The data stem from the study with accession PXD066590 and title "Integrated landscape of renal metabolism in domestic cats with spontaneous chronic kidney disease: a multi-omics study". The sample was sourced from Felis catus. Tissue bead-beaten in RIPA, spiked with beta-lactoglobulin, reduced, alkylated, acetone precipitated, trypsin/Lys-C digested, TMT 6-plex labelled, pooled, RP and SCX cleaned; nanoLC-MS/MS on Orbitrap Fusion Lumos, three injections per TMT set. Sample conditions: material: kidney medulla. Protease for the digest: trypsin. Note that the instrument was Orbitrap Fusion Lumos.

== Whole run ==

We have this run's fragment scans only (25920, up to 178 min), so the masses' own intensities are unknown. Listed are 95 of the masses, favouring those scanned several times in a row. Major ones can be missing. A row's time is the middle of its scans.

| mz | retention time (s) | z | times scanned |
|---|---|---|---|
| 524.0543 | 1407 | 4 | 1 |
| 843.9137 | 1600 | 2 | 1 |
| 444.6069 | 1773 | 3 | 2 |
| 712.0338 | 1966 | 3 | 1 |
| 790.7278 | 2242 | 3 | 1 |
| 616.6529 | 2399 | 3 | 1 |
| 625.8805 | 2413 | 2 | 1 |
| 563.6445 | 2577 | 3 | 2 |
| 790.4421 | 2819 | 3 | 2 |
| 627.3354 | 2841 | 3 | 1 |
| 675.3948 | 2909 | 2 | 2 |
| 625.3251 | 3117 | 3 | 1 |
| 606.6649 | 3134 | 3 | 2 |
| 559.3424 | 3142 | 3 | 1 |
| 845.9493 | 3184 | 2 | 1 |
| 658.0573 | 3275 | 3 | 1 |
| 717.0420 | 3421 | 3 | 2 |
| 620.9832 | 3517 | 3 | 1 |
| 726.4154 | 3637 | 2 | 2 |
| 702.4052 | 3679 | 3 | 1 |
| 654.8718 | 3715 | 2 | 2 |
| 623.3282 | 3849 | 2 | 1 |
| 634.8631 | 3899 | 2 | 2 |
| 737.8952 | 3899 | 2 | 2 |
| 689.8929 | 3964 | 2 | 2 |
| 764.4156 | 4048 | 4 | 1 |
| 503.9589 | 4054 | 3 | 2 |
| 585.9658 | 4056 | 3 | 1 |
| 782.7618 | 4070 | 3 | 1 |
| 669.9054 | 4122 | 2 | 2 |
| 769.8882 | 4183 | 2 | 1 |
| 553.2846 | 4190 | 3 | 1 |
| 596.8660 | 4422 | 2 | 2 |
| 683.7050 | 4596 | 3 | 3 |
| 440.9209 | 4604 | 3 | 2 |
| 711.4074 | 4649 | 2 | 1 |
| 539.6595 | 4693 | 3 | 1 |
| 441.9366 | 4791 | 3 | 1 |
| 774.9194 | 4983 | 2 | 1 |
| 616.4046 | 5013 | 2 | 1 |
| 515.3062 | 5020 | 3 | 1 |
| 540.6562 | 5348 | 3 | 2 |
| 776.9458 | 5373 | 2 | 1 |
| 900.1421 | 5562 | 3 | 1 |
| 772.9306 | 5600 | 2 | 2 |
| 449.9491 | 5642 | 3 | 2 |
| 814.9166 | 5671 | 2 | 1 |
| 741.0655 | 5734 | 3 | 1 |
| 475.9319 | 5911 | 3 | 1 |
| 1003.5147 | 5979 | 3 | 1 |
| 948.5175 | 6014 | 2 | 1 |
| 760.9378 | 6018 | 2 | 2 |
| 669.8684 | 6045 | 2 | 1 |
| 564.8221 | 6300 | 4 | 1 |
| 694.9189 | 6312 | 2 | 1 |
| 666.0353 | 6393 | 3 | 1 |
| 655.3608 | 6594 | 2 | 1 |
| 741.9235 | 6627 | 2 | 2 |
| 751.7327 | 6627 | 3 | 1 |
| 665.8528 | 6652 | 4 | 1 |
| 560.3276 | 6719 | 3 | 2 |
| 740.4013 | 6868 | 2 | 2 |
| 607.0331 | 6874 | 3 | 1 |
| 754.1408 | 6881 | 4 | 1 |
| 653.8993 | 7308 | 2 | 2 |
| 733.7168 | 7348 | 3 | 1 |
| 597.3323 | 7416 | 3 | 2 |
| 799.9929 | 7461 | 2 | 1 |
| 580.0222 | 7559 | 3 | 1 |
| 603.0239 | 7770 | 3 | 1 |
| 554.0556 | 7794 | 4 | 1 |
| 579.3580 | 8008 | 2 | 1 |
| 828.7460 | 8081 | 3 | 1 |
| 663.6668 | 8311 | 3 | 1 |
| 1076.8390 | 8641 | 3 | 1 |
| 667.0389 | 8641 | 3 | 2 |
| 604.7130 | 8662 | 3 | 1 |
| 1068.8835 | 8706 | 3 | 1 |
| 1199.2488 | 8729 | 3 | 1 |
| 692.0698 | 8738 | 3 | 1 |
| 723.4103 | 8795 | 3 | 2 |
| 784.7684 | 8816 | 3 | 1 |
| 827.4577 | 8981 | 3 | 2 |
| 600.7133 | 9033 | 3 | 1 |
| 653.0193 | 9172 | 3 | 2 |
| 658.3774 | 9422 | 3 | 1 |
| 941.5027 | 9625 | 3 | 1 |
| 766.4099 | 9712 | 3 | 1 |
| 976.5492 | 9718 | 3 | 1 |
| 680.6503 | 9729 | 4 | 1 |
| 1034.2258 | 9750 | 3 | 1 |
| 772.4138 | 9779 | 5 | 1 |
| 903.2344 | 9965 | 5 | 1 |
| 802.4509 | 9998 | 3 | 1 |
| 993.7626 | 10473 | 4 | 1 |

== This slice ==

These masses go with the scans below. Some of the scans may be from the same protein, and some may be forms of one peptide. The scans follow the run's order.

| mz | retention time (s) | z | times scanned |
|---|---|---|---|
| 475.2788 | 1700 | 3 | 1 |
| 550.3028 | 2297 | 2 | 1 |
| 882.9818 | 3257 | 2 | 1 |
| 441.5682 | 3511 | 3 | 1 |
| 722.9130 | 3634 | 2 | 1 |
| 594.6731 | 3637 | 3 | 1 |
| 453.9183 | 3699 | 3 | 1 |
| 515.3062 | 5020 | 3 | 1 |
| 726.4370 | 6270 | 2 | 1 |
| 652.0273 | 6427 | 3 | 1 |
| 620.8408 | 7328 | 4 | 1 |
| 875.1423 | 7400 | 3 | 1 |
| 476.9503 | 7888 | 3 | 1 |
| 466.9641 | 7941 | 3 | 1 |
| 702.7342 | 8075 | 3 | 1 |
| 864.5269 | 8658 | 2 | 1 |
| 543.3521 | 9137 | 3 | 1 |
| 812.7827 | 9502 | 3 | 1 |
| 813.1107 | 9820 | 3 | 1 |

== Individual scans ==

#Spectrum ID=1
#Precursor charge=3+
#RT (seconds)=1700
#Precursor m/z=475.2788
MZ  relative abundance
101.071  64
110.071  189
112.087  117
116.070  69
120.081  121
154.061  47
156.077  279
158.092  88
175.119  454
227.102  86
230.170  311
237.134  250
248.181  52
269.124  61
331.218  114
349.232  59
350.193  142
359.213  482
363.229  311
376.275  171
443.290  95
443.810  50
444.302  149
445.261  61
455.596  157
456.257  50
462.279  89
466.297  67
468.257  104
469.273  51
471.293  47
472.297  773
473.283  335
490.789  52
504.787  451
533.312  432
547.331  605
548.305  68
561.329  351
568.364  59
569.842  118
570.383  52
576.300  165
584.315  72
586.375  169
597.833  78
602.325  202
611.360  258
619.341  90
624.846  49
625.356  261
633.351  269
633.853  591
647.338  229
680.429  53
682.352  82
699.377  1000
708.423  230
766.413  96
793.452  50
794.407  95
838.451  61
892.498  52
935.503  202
Candidate sequences:
  [TMT6plex]-ELPRPEGLQR | 99%
Protein: Sepiapterin reductase (SPR, A0ABI7XKL8)
Peaks accounted for: 699.377 = y(6), 472.297 = b(2), 359.213 = b(1), 175.119 = y(1), 504.787 = b(7)^2, 533.312 = y(9)^2, 561.329 = b(8)^2, 473.283 = y(4), 230.170 = intact tag, 363.229 = b(4)^2, 625.356 = b(9)^2, 708.423 = b(4)-NH3, 602.325 = y(5), 935.503 = y(8)-NH3, 444.302 = a(2), 350.193 = y(6)^2, 112.087 = imm(R-NH3), 331.218 = a(1), 468.257 = y(8)-NH3^2, 158.092 = y(1)-NH3, 227.102 = PE internal, 682.352 = y(6)-NH3, 584.315 = y(5)-H2O, 101.071 = imm(Q), 838.451 = y(7)-NH3, 469.273 = p-H2O^3, 456.257 = y(4)-NH3

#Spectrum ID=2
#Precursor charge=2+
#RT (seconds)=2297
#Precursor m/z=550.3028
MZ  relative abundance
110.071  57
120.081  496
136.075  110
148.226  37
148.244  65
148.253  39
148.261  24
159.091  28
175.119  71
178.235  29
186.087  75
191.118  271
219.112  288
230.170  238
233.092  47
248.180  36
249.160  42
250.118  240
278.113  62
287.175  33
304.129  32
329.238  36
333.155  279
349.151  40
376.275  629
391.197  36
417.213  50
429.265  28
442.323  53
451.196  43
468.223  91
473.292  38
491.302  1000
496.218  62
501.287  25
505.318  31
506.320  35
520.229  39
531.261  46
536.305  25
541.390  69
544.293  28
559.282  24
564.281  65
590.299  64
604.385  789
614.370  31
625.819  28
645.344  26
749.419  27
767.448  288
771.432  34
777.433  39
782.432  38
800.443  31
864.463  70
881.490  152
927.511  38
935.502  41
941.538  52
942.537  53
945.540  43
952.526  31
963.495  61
Candidate sequences:
  FANYIDK[TMT6plex] | 99%
Protein: Vimentin (VIM, A0ABI7YXG4)
Peaks accounted for: 491.302 = y(2), 604.385 = y(3), 376.275 = y(1), 120.081 = imm(F), 219.112 = b(2), 767.448 = y(4), 333.155 = b(3), 191.118 = a(2), 250.118 = NY-CO internal, 230.170 = intact tag, 881.490 = y(5), 136.075 = imm(Y), 468.223 = a(4), 186.087 = AN internal, 864.463 = y(5)-NH3, 496.218 = b(4), 278.113 = NY internal, 935.502 = y(6)-NH3, 349.151 = ANY internal, 473.292 = y(2)-H2O, 391.197 = NYI internal, 952.526 = y(6)

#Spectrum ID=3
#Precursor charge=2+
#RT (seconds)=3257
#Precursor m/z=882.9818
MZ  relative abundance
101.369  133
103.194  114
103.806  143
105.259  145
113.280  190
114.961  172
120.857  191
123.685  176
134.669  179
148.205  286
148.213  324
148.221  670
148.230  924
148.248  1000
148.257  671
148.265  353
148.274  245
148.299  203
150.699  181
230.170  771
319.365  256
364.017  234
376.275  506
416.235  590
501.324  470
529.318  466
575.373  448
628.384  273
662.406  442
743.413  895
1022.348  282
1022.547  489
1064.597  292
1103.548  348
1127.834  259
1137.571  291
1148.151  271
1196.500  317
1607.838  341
Candidate sequences:
  [TMT6plex]-GELVDC[Carbamidomethyl]TVSAQK[TMT6plex] | 99%
Protein: Sepiapterin reductase (SPR, A0ABI7XKL8)
Peaks accounted for: 743.413 = b(5), 230.170 = intact tag, 416.235 = b(2), 376.275 = y(1), 1022.547 = y(7), 501.324 = a(3), 529.318 = b(3), 575.373 = y(3), 662.406 = y(4), 1103.548 = b(8), 1137.571 = y(8), 628.384 = b(4)

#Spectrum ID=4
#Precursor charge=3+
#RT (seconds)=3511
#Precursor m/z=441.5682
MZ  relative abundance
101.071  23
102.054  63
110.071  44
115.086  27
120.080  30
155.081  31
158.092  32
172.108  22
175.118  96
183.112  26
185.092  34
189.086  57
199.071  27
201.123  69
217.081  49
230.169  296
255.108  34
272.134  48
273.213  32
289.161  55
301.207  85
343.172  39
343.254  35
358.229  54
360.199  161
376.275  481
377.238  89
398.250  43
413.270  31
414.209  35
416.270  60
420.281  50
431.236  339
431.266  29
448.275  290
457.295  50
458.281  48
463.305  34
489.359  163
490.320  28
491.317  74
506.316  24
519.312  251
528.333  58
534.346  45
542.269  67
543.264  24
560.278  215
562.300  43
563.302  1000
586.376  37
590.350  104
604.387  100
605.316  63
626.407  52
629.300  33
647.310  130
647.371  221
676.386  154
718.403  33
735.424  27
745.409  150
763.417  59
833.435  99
Candidate sequences:
  [TMT6plex]-FADLSEAANR | 99%
Protein: Vimentin (VIM, A0ABI7YXG4)
Peaks accounted for: 563.302 = b(3), 431.236 = y(4), 230.169 = intact tag, 448.275 = b(2), 560.278 = y(5), 360.199 = y(3), 676.386 = b(4), 745.409 = b(5)-H2O, 647.310 = y(6), 175.118 = y(1), 377.238 = b(1), 201.123 = LS internal, 542.269 = y(5)-H2O, 102.054 = imm(E), 763.417 = b(5), 189.086 = SE-CO internal, 289.161 = y(2), 420.281 = a(2), 217.081 = SE internal, 272.134 = y(2)-NH3, 343.172 = y(3)-NH3, 414.209 = y(4)-NH3, 629.300 = y(6)-H2O, 158.092 = y(1)-NH3, 120.080 = imm(F), 199.071 = SE-H2O internal, 735.424 = a(5), 183.112 = LS-H2O internal
Further peaks fit a co-eluting peptide: [TMT6plex]-AFAAGADIK[TMT6plex] [z=3] - 376.275 = y(1), 489.359 = y(2), 519.312 = b(3), 590.350 = b(4), 604.387 = y(3), 647.371 = b(5), 718.403 = b(6), 833.435 = b(7)

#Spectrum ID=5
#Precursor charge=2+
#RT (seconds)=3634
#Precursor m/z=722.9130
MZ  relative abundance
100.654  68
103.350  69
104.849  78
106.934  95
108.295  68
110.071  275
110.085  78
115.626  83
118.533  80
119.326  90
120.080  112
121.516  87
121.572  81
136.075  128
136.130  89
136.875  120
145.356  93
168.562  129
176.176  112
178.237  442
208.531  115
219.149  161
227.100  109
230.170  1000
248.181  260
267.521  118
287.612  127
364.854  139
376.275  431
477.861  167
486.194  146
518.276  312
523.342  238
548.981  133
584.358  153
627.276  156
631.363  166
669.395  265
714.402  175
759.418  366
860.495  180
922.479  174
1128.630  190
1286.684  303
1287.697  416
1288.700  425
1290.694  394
Candidate sequences:
  [TMT6plex]-SSNLQYFK[TMT6plex] | 99%
Protein: Huntingtin interacting protein 1 (HIP1, A0ABI7WAI4)
Peaks accounted for: 230.170 = intact tag, 376.275 = y(1), 759.418 = b(5), 518.276 = b(3), 523.342 = y(2), 1128.630 = y(7), 714.402 = p-NH3^2, 922.479 = b(6), 631.363 = b(4), 136.075 = imm(Y), 120.080 = imm(F)

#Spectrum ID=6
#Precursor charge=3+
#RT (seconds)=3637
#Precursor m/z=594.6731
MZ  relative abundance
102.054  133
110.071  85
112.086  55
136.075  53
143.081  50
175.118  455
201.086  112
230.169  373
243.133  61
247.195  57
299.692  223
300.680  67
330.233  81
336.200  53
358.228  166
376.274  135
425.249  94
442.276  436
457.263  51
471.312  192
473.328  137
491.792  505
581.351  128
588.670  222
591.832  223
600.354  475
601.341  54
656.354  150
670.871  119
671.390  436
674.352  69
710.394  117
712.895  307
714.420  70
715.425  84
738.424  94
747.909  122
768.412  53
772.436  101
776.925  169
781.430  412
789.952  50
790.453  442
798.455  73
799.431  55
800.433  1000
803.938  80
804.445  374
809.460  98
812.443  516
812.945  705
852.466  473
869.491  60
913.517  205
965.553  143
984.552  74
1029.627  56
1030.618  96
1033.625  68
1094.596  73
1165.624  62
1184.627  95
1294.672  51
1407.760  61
Candidate sequences:
  [TMT6plex]-QLEAELAAERPGLR | 99%
Protein: Sepiapterin reductase (SPR, A0ABI7XKL8)
Peaks accounted for: 800.433 = b(5), 491.792 = y(9)^2, 600.354 = b(3), 852.466 = y(8)-NH3, 175.118 = y(1), 442.276 = y(4), 671.390 = b(4), 781.430 = y(7)-NH3, 804.445 = b(13)^2, 230.169 = intact tag, 712.895 = y(13)^2, 299.692 = y(5)^2, 591.832 = y(11)^2, 588.670 = p-H2O^3, 913.517 = b(6), 471.312 = b(2), 358.228 = b(1), 656.354 = y(12)^2, 965.553 = y(9)-NH3, 102.054 = imm(E), 581.351 = y(5)-NH3, 747.909 = b(12)^2, 670.871 = b(10)^2, 710.394 = y(6)-NH3, 201.086 = EA internal, 772.436 = a(5), 1184.627 = b(9), 425.249 = y(4)-NH3, 330.233 = a(1), 984.552 = b(7), 798.455 = y(7), 1094.596 = y(10)-NH3, 1165.624 = y(11)-NH3, 243.133 = LE internal, 1407.760 = y(13)-NH3, 869.491 = y(8), 112.086 = imm(R-NH3), 1294.672 = y(12)-NH3, 143.081 = AA internal

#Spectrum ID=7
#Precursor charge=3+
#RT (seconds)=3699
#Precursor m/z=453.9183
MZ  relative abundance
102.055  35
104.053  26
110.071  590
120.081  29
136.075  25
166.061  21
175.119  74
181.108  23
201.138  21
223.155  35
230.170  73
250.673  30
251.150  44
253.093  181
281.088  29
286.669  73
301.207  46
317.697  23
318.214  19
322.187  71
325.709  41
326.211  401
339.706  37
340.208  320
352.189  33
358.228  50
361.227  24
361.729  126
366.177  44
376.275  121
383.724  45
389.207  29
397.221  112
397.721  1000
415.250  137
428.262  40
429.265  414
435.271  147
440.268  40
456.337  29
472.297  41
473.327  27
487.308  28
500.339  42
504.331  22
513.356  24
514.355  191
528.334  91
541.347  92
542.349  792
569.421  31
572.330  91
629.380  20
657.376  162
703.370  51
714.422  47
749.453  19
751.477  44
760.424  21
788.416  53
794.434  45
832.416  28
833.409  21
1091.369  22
Candidate sequences:
  [TMT6plex]-QGIEMHLFR | 99%
Protein: Syntrophin beta 2 (SNTB2, A0ABI7WBV6)
Peaks accounted for: 110.071 = imm(H), 657.376 = b(4), 435.271 = y(3), 415.250 = b(2), 528.334 = b(3), 572.330 = y(4), 175.119 = y(1), 230.170 = intact tag, 286.669 = y(4)^2, 322.187 = y(2), 788.416 = b(5), 703.370 = y(5), 358.228 = b(1), 500.339 = a(3), 102.055 = imm(E), 352.189 = y(5)^2, 120.081 = imm(F), 832.416 = y(6), 104.053 = imm(M), 760.424 = a(5), 629.380 = a(4)

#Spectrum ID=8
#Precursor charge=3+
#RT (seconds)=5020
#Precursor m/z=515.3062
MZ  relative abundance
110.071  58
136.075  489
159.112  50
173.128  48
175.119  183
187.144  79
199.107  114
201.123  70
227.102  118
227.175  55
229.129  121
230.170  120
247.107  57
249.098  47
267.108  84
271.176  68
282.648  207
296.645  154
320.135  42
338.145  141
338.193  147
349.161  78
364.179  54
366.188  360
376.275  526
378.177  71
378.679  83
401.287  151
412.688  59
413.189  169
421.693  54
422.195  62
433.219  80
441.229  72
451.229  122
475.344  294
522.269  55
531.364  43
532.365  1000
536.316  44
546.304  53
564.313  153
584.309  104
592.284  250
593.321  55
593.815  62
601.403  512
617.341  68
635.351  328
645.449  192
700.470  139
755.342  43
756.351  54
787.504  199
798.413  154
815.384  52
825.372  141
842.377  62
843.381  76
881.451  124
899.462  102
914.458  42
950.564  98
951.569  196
Candidate sequences:
  EHALLAYTLGVK[TMT6plex] | 99%
Protein: Elongation factor 1-alpha 1 (EEF1A1, Q66RN5)
Peaks accounted for: 532.365 = y(3), 376.275 = y(1), 136.075 = imm(Y), 635.351 = b(6), 475.344 = y(2), 645.449 = y(4), 798.413 = b(7), 564.313 = b(5), 338.145 = b(3), 881.451 = b(8)-H2O, 451.229 = b(4), 230.170 = intact tag, 899.462 = b(8), 267.108 = b(2), 433.219 = b(4)-H2O, 441.229 = b(8)-H2O^2, 617.341 = b(6)-H2O, 110.071 = imm(H), 227.175 = LL internal, 546.304 = b(5)-H2O, 249.098 = b(2)-H2O, 536.316 = a(5), 320.135 = b(3)-H2O

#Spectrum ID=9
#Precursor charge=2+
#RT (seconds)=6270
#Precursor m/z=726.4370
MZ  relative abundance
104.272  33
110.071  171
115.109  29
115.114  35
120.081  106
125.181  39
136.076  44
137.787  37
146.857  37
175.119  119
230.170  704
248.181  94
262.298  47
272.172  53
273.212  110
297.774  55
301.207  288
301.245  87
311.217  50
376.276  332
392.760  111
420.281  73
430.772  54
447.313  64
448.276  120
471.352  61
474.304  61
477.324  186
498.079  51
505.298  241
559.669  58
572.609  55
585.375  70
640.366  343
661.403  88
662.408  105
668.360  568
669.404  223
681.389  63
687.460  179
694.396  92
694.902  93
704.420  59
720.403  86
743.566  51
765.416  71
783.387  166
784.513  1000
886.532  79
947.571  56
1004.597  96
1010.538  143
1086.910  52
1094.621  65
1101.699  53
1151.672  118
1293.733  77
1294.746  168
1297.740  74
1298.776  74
Candidate sequences:
  [TMT6plex]-AFGYPPLTK[TMT6plex] | 99%
Protein: Aminotransferase class I/classII large domain-containing protein (KYAT1, A0ABI8AII4)
Peaks accounted for: 784.513 = y(5), 230.170 = intact tag, 668.360 = b(4), 640.366 = a(4), 376.276 = y(1), 301.207 = b(1), 505.298 = b(3), 477.324 = y(2), 687.460 = y(4), 448.276 = b(2), 1151.672 = y(8), 392.760 = y(5)^2, 273.212 = a(1), 120.081 = imm(F), 1004.597 = y(7), 420.281 = a(2), 765.416 = b(5), 947.571 = y(6), 136.076 = imm(Y)

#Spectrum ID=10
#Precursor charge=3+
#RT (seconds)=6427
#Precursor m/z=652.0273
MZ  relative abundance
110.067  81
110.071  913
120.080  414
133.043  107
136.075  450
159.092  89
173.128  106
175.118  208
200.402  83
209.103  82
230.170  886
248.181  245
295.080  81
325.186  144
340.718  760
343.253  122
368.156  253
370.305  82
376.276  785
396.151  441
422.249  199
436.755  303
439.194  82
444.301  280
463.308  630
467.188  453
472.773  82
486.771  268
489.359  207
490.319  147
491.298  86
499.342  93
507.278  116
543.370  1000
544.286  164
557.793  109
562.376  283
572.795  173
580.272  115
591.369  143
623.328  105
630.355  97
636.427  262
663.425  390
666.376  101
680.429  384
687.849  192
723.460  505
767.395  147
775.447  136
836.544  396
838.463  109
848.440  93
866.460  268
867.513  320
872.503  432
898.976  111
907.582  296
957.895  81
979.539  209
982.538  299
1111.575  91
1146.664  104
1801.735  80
Candidate sequences:
  [TMT6plex]-LTVHYEN[Deamidated]GFTVSK[TMT6plex] | 99%
Protein: Syntrophin beta 2 (SNTB2, A0ABI7WBV6)
Peaks accounted for: 543.370 = b(3), 110.071 = imm(H), 230.170 = intact tag, 376.276 = y(1), 340.718 = b(4)^2, 463.308 = y(2), 136.075 = imm(Y), 120.080 = imm(F), 663.425 = y(4), 680.429 = b(4), 867.513 = y(6), 982.538 = y(7), 562.376 = y(3), 444.301 = b(2), 486.771 = b(6)^2, 422.249 = b(5)^2, 687.849 = b(10)-H2O^2, 572.795 = b(8)^2, 544.286 = b(7)^2, 343.253 = b(1), 1111.575 = y(8)

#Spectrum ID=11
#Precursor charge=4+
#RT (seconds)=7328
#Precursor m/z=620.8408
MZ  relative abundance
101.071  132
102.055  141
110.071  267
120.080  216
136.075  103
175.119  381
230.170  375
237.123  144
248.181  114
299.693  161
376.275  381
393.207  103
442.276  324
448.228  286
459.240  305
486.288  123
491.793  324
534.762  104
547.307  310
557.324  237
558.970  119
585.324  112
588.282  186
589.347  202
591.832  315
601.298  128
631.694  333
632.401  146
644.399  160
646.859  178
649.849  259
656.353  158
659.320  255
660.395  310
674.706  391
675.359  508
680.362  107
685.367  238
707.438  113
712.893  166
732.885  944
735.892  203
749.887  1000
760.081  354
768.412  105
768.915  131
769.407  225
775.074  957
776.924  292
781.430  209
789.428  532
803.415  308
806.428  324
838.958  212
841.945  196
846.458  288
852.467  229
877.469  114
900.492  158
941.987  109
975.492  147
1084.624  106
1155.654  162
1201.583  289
Compared with scan 6, the neutral mass is about 698.34 Da heavier. Shared peaks include scan 6's y(1), y(4), y(5)^2, y(9)^2, y(11)^2, y(12)^2 and y(13)^2.
Candidate sequences:
  [TMT6plex]-NDEALRQLEAELAAERPGLR | 99%
Protein: Sepiapterin reductase (SPR, A0ABI7XKL8)
Peaks accounted for: 749.887 = b(11)^2, 674.706 = y(18)^3, 175.119 = y(1), 230.170 = intact tag, 631.694 = y(17)^3, 442.276 = y(4), 491.793 = y(9)^2, 806.428 = b(12)^2, 591.832 = y(11)^2, 547.307 = y(10)-H2O^2, 459.240 = b(2), 776.924 = y(14)^2, 846.458 = y(15)-NH3^2, 649.849 = b(9)^2, 659.320 = b(4), 685.367 = b(10)^2, 852.467 = y(8)-NH3, 769.407 = b(19)^3, 781.430 = y(7)-NH3, 841.945 = b(13)^2, 588.282 = b(3), 712.893 = y(13)^2, 299.693 = y(5)^2, 656.353 = y(12)^2, 102.055 = imm(E), 101.071 = imm(Q), 768.915 = y(14)-NH3^2 iso1, 877.469 = b(14)^2, 585.324 = b(8)^2, 941.987 = b(15)^2, 680.362 = b(16)^3, 768.412 = y(14)-NH3^2

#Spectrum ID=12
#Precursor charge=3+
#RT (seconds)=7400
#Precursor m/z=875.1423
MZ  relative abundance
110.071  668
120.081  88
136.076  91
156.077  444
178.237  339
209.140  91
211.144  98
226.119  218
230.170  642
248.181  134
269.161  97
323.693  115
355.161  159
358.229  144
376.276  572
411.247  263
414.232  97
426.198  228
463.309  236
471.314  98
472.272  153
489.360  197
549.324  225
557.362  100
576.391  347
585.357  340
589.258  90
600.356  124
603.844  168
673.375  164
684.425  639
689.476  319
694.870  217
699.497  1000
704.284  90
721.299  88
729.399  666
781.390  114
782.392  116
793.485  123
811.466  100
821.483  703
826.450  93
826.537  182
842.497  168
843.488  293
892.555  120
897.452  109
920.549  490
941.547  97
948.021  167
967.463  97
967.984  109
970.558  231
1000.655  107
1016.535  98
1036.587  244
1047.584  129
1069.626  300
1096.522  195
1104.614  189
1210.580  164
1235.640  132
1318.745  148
Candidate sequences:
  [TMT6plex]-QLEEPPLISC[Carbamidomethyl]AGSADHLLSK[TMT6plex] | 99%
Protein: Huntingtin interacting protein 1 (HIP1, A0ABI7WAI4)
Peaks accounted for: 110.071 = imm(H), 729.399 = b(4), 230.170 = intact tag, 376.276 = y(1), 576.391 = y(3), 689.476 = y(4), 1036.587 = b(7), 463.309 = y(2), 826.537 = y(5), 948.021 = y(16)^2, 358.229 = b(1), 600.356 = b(3), 967.984 = b(16)^2, 471.314 = b(2), 826.450 = b(5)

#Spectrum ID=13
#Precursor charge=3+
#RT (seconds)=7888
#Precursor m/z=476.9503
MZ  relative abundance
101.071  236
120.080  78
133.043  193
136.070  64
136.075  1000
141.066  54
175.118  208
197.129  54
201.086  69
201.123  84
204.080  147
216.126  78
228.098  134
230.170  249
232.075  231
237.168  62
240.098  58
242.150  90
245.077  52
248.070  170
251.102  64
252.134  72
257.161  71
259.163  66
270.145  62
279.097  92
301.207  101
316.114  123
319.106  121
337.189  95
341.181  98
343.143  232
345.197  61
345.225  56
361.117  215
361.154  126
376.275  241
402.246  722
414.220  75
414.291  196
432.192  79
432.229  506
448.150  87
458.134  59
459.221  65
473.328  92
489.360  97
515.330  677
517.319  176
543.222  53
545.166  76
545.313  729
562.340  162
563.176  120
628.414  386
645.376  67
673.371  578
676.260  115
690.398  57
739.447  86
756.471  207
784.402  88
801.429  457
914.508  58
Candidate sequences:
  [TMT6plex]-DSLQQLLGAVR | 99%
Protein: Sepiapterin reductase (SPR, A0ABI7XKL8)
Peaks accounted for: 545.313 = b(3), 402.246 = y(4), 515.330 = y(5), 673.371 = b(4), 432.229 = b(2), 801.429 = b(5), 628.414 = y(6), 230.170 = intact tag, 101.071 = imm(Q), 175.118 = y(1), 756.471 = y(7), 517.319 = a(3), 242.150 = LQ internal, 784.402 = b(5)-NH3, 739.447 = y(7)-NH3, 201.123 = SL internal, 414.220 = b(2)-H2O, 257.161 = y(2)-NH3, 645.376 = a(4), 345.197 = b(1), 914.508 = b(6), 345.225 = y(3)

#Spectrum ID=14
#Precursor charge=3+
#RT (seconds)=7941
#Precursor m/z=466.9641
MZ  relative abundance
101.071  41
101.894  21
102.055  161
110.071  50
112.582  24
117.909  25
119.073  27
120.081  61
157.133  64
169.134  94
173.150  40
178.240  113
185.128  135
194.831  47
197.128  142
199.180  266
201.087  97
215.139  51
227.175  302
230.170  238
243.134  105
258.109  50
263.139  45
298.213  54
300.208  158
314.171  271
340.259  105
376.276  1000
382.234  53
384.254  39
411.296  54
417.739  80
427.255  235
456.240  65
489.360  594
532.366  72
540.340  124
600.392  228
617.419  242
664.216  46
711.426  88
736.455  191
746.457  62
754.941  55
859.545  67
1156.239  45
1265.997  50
Candidate sequences:
  ILLAELEQLK[TMT6plex] | 99%
Protein: Vimentin (VIM, A0ABI7YXG4)
Peaks accounted for: 376.276 = y(1), 489.360 = y(2), 227.175 = b(2), 314.171 = LAE internal, 199.180 = a(2), 617.419 = y(3), 230.170 = intact tag, 427.255 = LLAE internal, 600.392 = y(3)-NH3, 102.055 = imm(E), 185.128 = LA internal, 540.340 = b(5), 243.134 = EL internal, 340.259 = b(3), 201.087 = AE internal, 859.545 = y(5), 157.133 = LA-CO internal, 746.457 = y(4), 298.213 = LLA internal, 411.296 = b(4), 215.139 = EL-CO internal, 258.109 = EQ internal, 101.071 = imm(Q)

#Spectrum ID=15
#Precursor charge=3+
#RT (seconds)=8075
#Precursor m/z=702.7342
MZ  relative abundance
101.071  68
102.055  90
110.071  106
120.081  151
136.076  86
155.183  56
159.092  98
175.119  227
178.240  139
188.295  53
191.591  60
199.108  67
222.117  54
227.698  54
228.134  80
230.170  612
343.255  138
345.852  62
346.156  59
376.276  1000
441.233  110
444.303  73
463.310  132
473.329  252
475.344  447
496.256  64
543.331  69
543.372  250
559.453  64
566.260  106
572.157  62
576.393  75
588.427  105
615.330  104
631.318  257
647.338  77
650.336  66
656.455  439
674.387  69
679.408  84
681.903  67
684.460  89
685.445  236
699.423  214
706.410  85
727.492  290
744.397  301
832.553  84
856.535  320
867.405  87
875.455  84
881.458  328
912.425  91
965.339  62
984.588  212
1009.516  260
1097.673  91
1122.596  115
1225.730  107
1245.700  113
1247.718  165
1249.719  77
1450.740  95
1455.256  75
Candidate sequences:
  [TMT6plex]-LTVIAEQIQHLQEQAR | 99%
Protein: DUF2452 domain-containing protein (C1orf50, A0ABI8AH80)
Peaks accounted for: 230.170 = intact tag, 656.455 = b(4), 881.458 = y(7), 856.535 = b(6), 744.397 = y(6), 727.492 = b(5), 1009.516 = y(8), 631.318 = y(5), 543.372 = b(3), 175.119 = y(1), 984.588 = b(7), 343.255 = b(1), 1122.596 = y(9), 441.233 = y(7)^2, 1225.730 = b(9), 110.071 = imm(H), 1450.740 = y(12), 1097.673 = b(8), 102.055 = imm(E), 444.303 = b(2), 101.071 = imm(Q), 681.903 = b(10)^2, 496.256 = y(8)-H2O^2

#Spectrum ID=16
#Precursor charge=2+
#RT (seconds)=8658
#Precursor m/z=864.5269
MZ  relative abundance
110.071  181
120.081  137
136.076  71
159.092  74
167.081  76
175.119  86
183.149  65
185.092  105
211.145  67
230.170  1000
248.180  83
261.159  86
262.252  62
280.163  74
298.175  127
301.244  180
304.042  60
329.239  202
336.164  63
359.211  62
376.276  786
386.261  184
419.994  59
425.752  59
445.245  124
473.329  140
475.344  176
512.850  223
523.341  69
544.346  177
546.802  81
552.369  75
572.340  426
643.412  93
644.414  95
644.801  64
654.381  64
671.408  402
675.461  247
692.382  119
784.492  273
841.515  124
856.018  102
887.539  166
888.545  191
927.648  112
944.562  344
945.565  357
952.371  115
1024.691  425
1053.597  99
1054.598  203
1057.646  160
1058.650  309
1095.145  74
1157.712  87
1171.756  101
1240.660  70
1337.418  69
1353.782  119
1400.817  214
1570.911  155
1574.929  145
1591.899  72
Candidate sequences:
  [TMT6plex]-VGWVLGPDSLVK[TMT6plex] | 99%
Protein: Aminotransferase class I/classII large domain-containing protein (KYAT1, A0ABI8AII4)
Peaks accounted for: 230.170 = intact tag, 376.276 = y(1), 572.340 = b(3), 671.408 = b(4), 945.565 = y(7) iso1, 944.562 = y(7), 784.492 = b(5), 675.461 = y(4), 329.239 = b(1), 386.261 = b(2), 301.244 = a(1), 544.346 = a(3), 475.344 = y(2), 887.539 = y(6), 1057.646 = y(8), 841.515 = b(6), 856.018 = p-NH3^2, 1053.597 = b(8), 643.412 = a(4), 159.092 = imm(W)

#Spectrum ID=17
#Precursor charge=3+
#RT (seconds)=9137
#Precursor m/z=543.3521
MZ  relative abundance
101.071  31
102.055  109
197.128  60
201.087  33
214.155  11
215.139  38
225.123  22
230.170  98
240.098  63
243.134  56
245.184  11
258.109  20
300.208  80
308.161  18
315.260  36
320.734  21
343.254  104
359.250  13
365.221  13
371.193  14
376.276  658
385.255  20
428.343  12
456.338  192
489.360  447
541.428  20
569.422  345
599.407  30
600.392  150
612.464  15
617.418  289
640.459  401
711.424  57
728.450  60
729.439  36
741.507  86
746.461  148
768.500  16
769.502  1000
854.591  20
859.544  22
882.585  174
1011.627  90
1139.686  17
Against scan 14, this peptide measures about 229.16 Da heavier. Recurring here: that scan's y(1), y(2), y(3), y(4) and y(5). Shifted by that mass: scan 14's b(2) to 456.338, b(3) to 569.422, b(4) to 640.459, b(5) to 769.502.
Candidate sequences:
  [TMT6plex]-ILLAELEQLK[TMT6plex] | 99%
Protein: Vimentin (VIM, A0ABI7YXG4)
Peaks accounted for: 769.502 = b(5), 376.276 = y(1), 489.360 = y(2), 640.459 = b(4), 569.422 = b(3), 617.418 = y(3), 456.338 = b(2), 882.585 = b(6), 600.392 = y(3)-NH3, 746.461 = y(4), 102.055 = imm(E), 343.254 = b(1), 230.170 = intact tag, 1011.627 = b(7), 741.507 = a(5), 240.098 = EQ-H2O internal, 728.450 = y(4)-H2O, 243.134 = EL internal, 215.139 = EL-CO internal, 315.260 = a(1), 729.439 = y(4)-NH3, 201.087 = AE internal, 101.071 = imm(Q), 599.407 = y(3)-H2O, 225.123 = EL-H2O internal, 859.544 = y(5), 541.428 = a(3), 854.591 = a(6), 258.109 = EQ internal, 1139.686 = b(8), 612.464 = a(4), 371.193 = LEQ internal, 365.221 = y(4)-NH3^2, 359.250 = y(1)-NH3, 428.343 = a(2), 245.184 = y(2)^2

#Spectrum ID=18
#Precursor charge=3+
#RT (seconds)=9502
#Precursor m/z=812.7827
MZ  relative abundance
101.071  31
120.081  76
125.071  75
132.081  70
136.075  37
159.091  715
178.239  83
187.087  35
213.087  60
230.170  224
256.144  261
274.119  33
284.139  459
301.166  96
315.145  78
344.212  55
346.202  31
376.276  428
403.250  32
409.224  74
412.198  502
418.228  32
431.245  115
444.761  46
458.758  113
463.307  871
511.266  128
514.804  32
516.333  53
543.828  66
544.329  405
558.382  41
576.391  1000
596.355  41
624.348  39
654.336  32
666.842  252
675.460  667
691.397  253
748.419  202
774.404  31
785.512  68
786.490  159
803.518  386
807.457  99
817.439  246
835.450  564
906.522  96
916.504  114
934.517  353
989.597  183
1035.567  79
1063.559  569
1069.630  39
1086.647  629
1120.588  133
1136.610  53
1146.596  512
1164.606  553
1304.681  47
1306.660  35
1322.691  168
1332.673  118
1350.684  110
Candidate sequences:
  [TMT6plex]-NSLFGSVETWPWQVLSK[TMT6plex] | 99%
Protein: Heme-binding protein 1 (HEBP1, A0ABI7ZAY5)
Peaks accounted for: 576.391 = y(3), 463.307 = y(2), 159.091 = imm(W), 675.460 = y(4), 1086.647 = y(7), 1063.559 = b(8), 835.450 = b(6), 1164.606 = b(9), 1146.596 = b(9)-H2O, 412.198 = PWQ internal, 284.139 = WP internal, 376.276 = y(1), 544.329 = b(3), 803.518 = y(5), 934.517 = b(7), 256.144 = WP-CO internal, 691.397 = b(4), 817.439 = b(6)-H2O, 230.170 = intact tag, 748.419 = b(5), 989.597 = y(6), 1322.691 = a(10), 786.490 = y(5)-NH3, 511.266 = PWQV internal, 1332.673 = b(10)-H2O, 431.245 = b(2), 916.504 = b(7)-H2O, 1350.684 = b(10), 807.457 = a(6), 906.522 = a(7), 1035.567 = a(8), 315.145 = WQ internal, 120.081 = imm(F), 785.512 = y(5)-H2O, 543.828 = y(7)^2, 344.212 = b(1), 516.333 = a(3), 1136.610 = a(9), 558.382 = y(3)-H2O, 1069.630 = y(7)-NH3, 624.348 = PWQVL internal, 403.250 = a(2), 101.071 = imm(Q)

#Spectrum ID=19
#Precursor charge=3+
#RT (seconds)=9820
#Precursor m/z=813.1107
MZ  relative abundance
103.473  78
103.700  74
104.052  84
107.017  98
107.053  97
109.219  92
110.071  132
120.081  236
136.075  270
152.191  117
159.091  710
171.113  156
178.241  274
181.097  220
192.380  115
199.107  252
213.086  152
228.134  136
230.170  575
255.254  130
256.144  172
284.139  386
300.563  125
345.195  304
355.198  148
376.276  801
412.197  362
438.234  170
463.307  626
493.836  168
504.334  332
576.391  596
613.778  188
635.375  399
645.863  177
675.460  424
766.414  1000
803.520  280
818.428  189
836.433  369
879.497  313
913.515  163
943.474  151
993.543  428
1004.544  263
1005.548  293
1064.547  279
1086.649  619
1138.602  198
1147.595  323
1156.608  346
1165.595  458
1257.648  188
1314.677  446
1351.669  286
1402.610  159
Compared with scan 18, the neutral mass is about 0.98 Da heavier. Shared peaks include scan 18's y(1), y(2), y(3), y(4), y(5) and y(7). Shifted by that mass: scan 18's b(1) to 345.195, b(6) to 836.433, b(8) to 1064.547, b(9) to 1165.595, b(10) to 1351.669.
Candidate sequences:
  [TMT6plex]-N[Deamidated]SLFGSVETWPWQVLSK[TMT6plex] | 98%
Protein: Heme-binding protein 1 (HEBP1, A0ABI7ZAY5)
Peaks accounted for: 376.276 = y(1), 159.091 = imm(W), 463.307 = y(2), 1086.649 = y(7), 576.391 = y(3), 230.170 = intact tag, 1165.595 = b(9), 675.460 = y(4), 284.139 = WP internal, 836.433 = b(6), 412.197 = PWQ internal, 345.195 = b(1), 1351.669 = b(10), 803.520 = y(5), 1064.547 = b(8), 120.081 = imm(F), 818.428 = b(6)-H2O, 256.144 = WP-CO internal, 228.134 = QV internal

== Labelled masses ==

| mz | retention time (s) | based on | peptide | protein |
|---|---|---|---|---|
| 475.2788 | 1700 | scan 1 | [TMT6plex]-ELPRPEGLQR | SPR |
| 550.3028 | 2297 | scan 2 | FANYIDK[TMT6plex] | VIM |
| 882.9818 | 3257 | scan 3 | [TMT6plex]-GELVDC[Carbamidomethyl]TVSAQK[TMT6plex] | SPR |
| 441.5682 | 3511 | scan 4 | [TMT6plex]-FADLSEAANR | VIM |
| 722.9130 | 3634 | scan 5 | [TMT6plex]-SSNLQYFK[TMT6plex] | HIP1 |
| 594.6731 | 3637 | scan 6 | [TMT6plex]-QLEAELAAERPGLR | SPR |
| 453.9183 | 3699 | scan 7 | [TMT6plex]-QGIEMHLFR | SNTB2 |
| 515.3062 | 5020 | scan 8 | EHALLAYTLGVK[TMT6plex] | EEF1A1 |
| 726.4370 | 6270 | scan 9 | [TMT6plex]-AFGYPPLTK[TMT6plex] | KYAT1 |
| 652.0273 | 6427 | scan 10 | [TMT6plex]-LTVHYEN[Deamidated]GFTVSK[TMT6plex] | SNTB2 |
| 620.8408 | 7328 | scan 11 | [TMT6plex]-NDEALRQLEAELAAERPGLR | SPR |
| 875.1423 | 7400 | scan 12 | [TMT6plex]-QLEEPPLISC[Carbamidomethyl]AGSADHLLSK[TMT6plex] | HIP1 |
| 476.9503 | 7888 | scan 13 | [TMT6plex]-DSLQQLLGAVR | SPR |
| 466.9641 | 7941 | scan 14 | ILLAELEQLK[TMT6plex] | VIM |
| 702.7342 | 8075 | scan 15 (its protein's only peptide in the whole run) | [TMT6plex]-LTVIAEQIQHLQEQAR | C1orf50 (rests on one peptide) |
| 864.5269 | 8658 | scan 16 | [TMT6plex]-VGWVLGPDSLVK[TMT6plex] | KYAT1 |
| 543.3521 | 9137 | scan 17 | [TMT6plex]-ILLAELEQLK[TMT6plex] | VIM |
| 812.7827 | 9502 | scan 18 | [TMT6plex]-NSLFGSVETWPWQVLSK[TMT6plex] | HEBP1 |
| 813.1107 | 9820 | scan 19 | [TMT6plex]-N[Deamidated]SLFGSVETWPWQVLSK[TMT6plex] | HEBP1 |

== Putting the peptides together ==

- Scans 1, 3, 6, 11 and 13: 5 peptides of Sepiapterin reductase (SPR, A0ABI7XKL8). These scans cover residues 49-68, 80-100 and 235-246 of its 267 residues.
- Scans 2, 4, 14 and 17: 3 peptides of Vimentin (VIM, A0ABI7YXG4). These scans cover residues 114-120, 130-139 and 295-304 of its 466 residues.
- Scans 5 and 12: 2 peptides of Huntingtin interacting protein 1 (HIP1, A0ABI7WAI4). These scans cover residues 276-283 and 641-660 of its 1036 residues.
- Scans 7 and 10: 2 peptides of Syntrophin beta 2 (SNTB2, A0ABI7WBV6). These scans cover residues 410-418 and 459-471 of its 540 residues.
- Scans 9 and 16: 2 peptides of Aminotransferase class I/classII large domain-containing protein (KYAT1, A0ABI8AII4). These scans cover residues 100-108 and 291-302 of its 459 residues.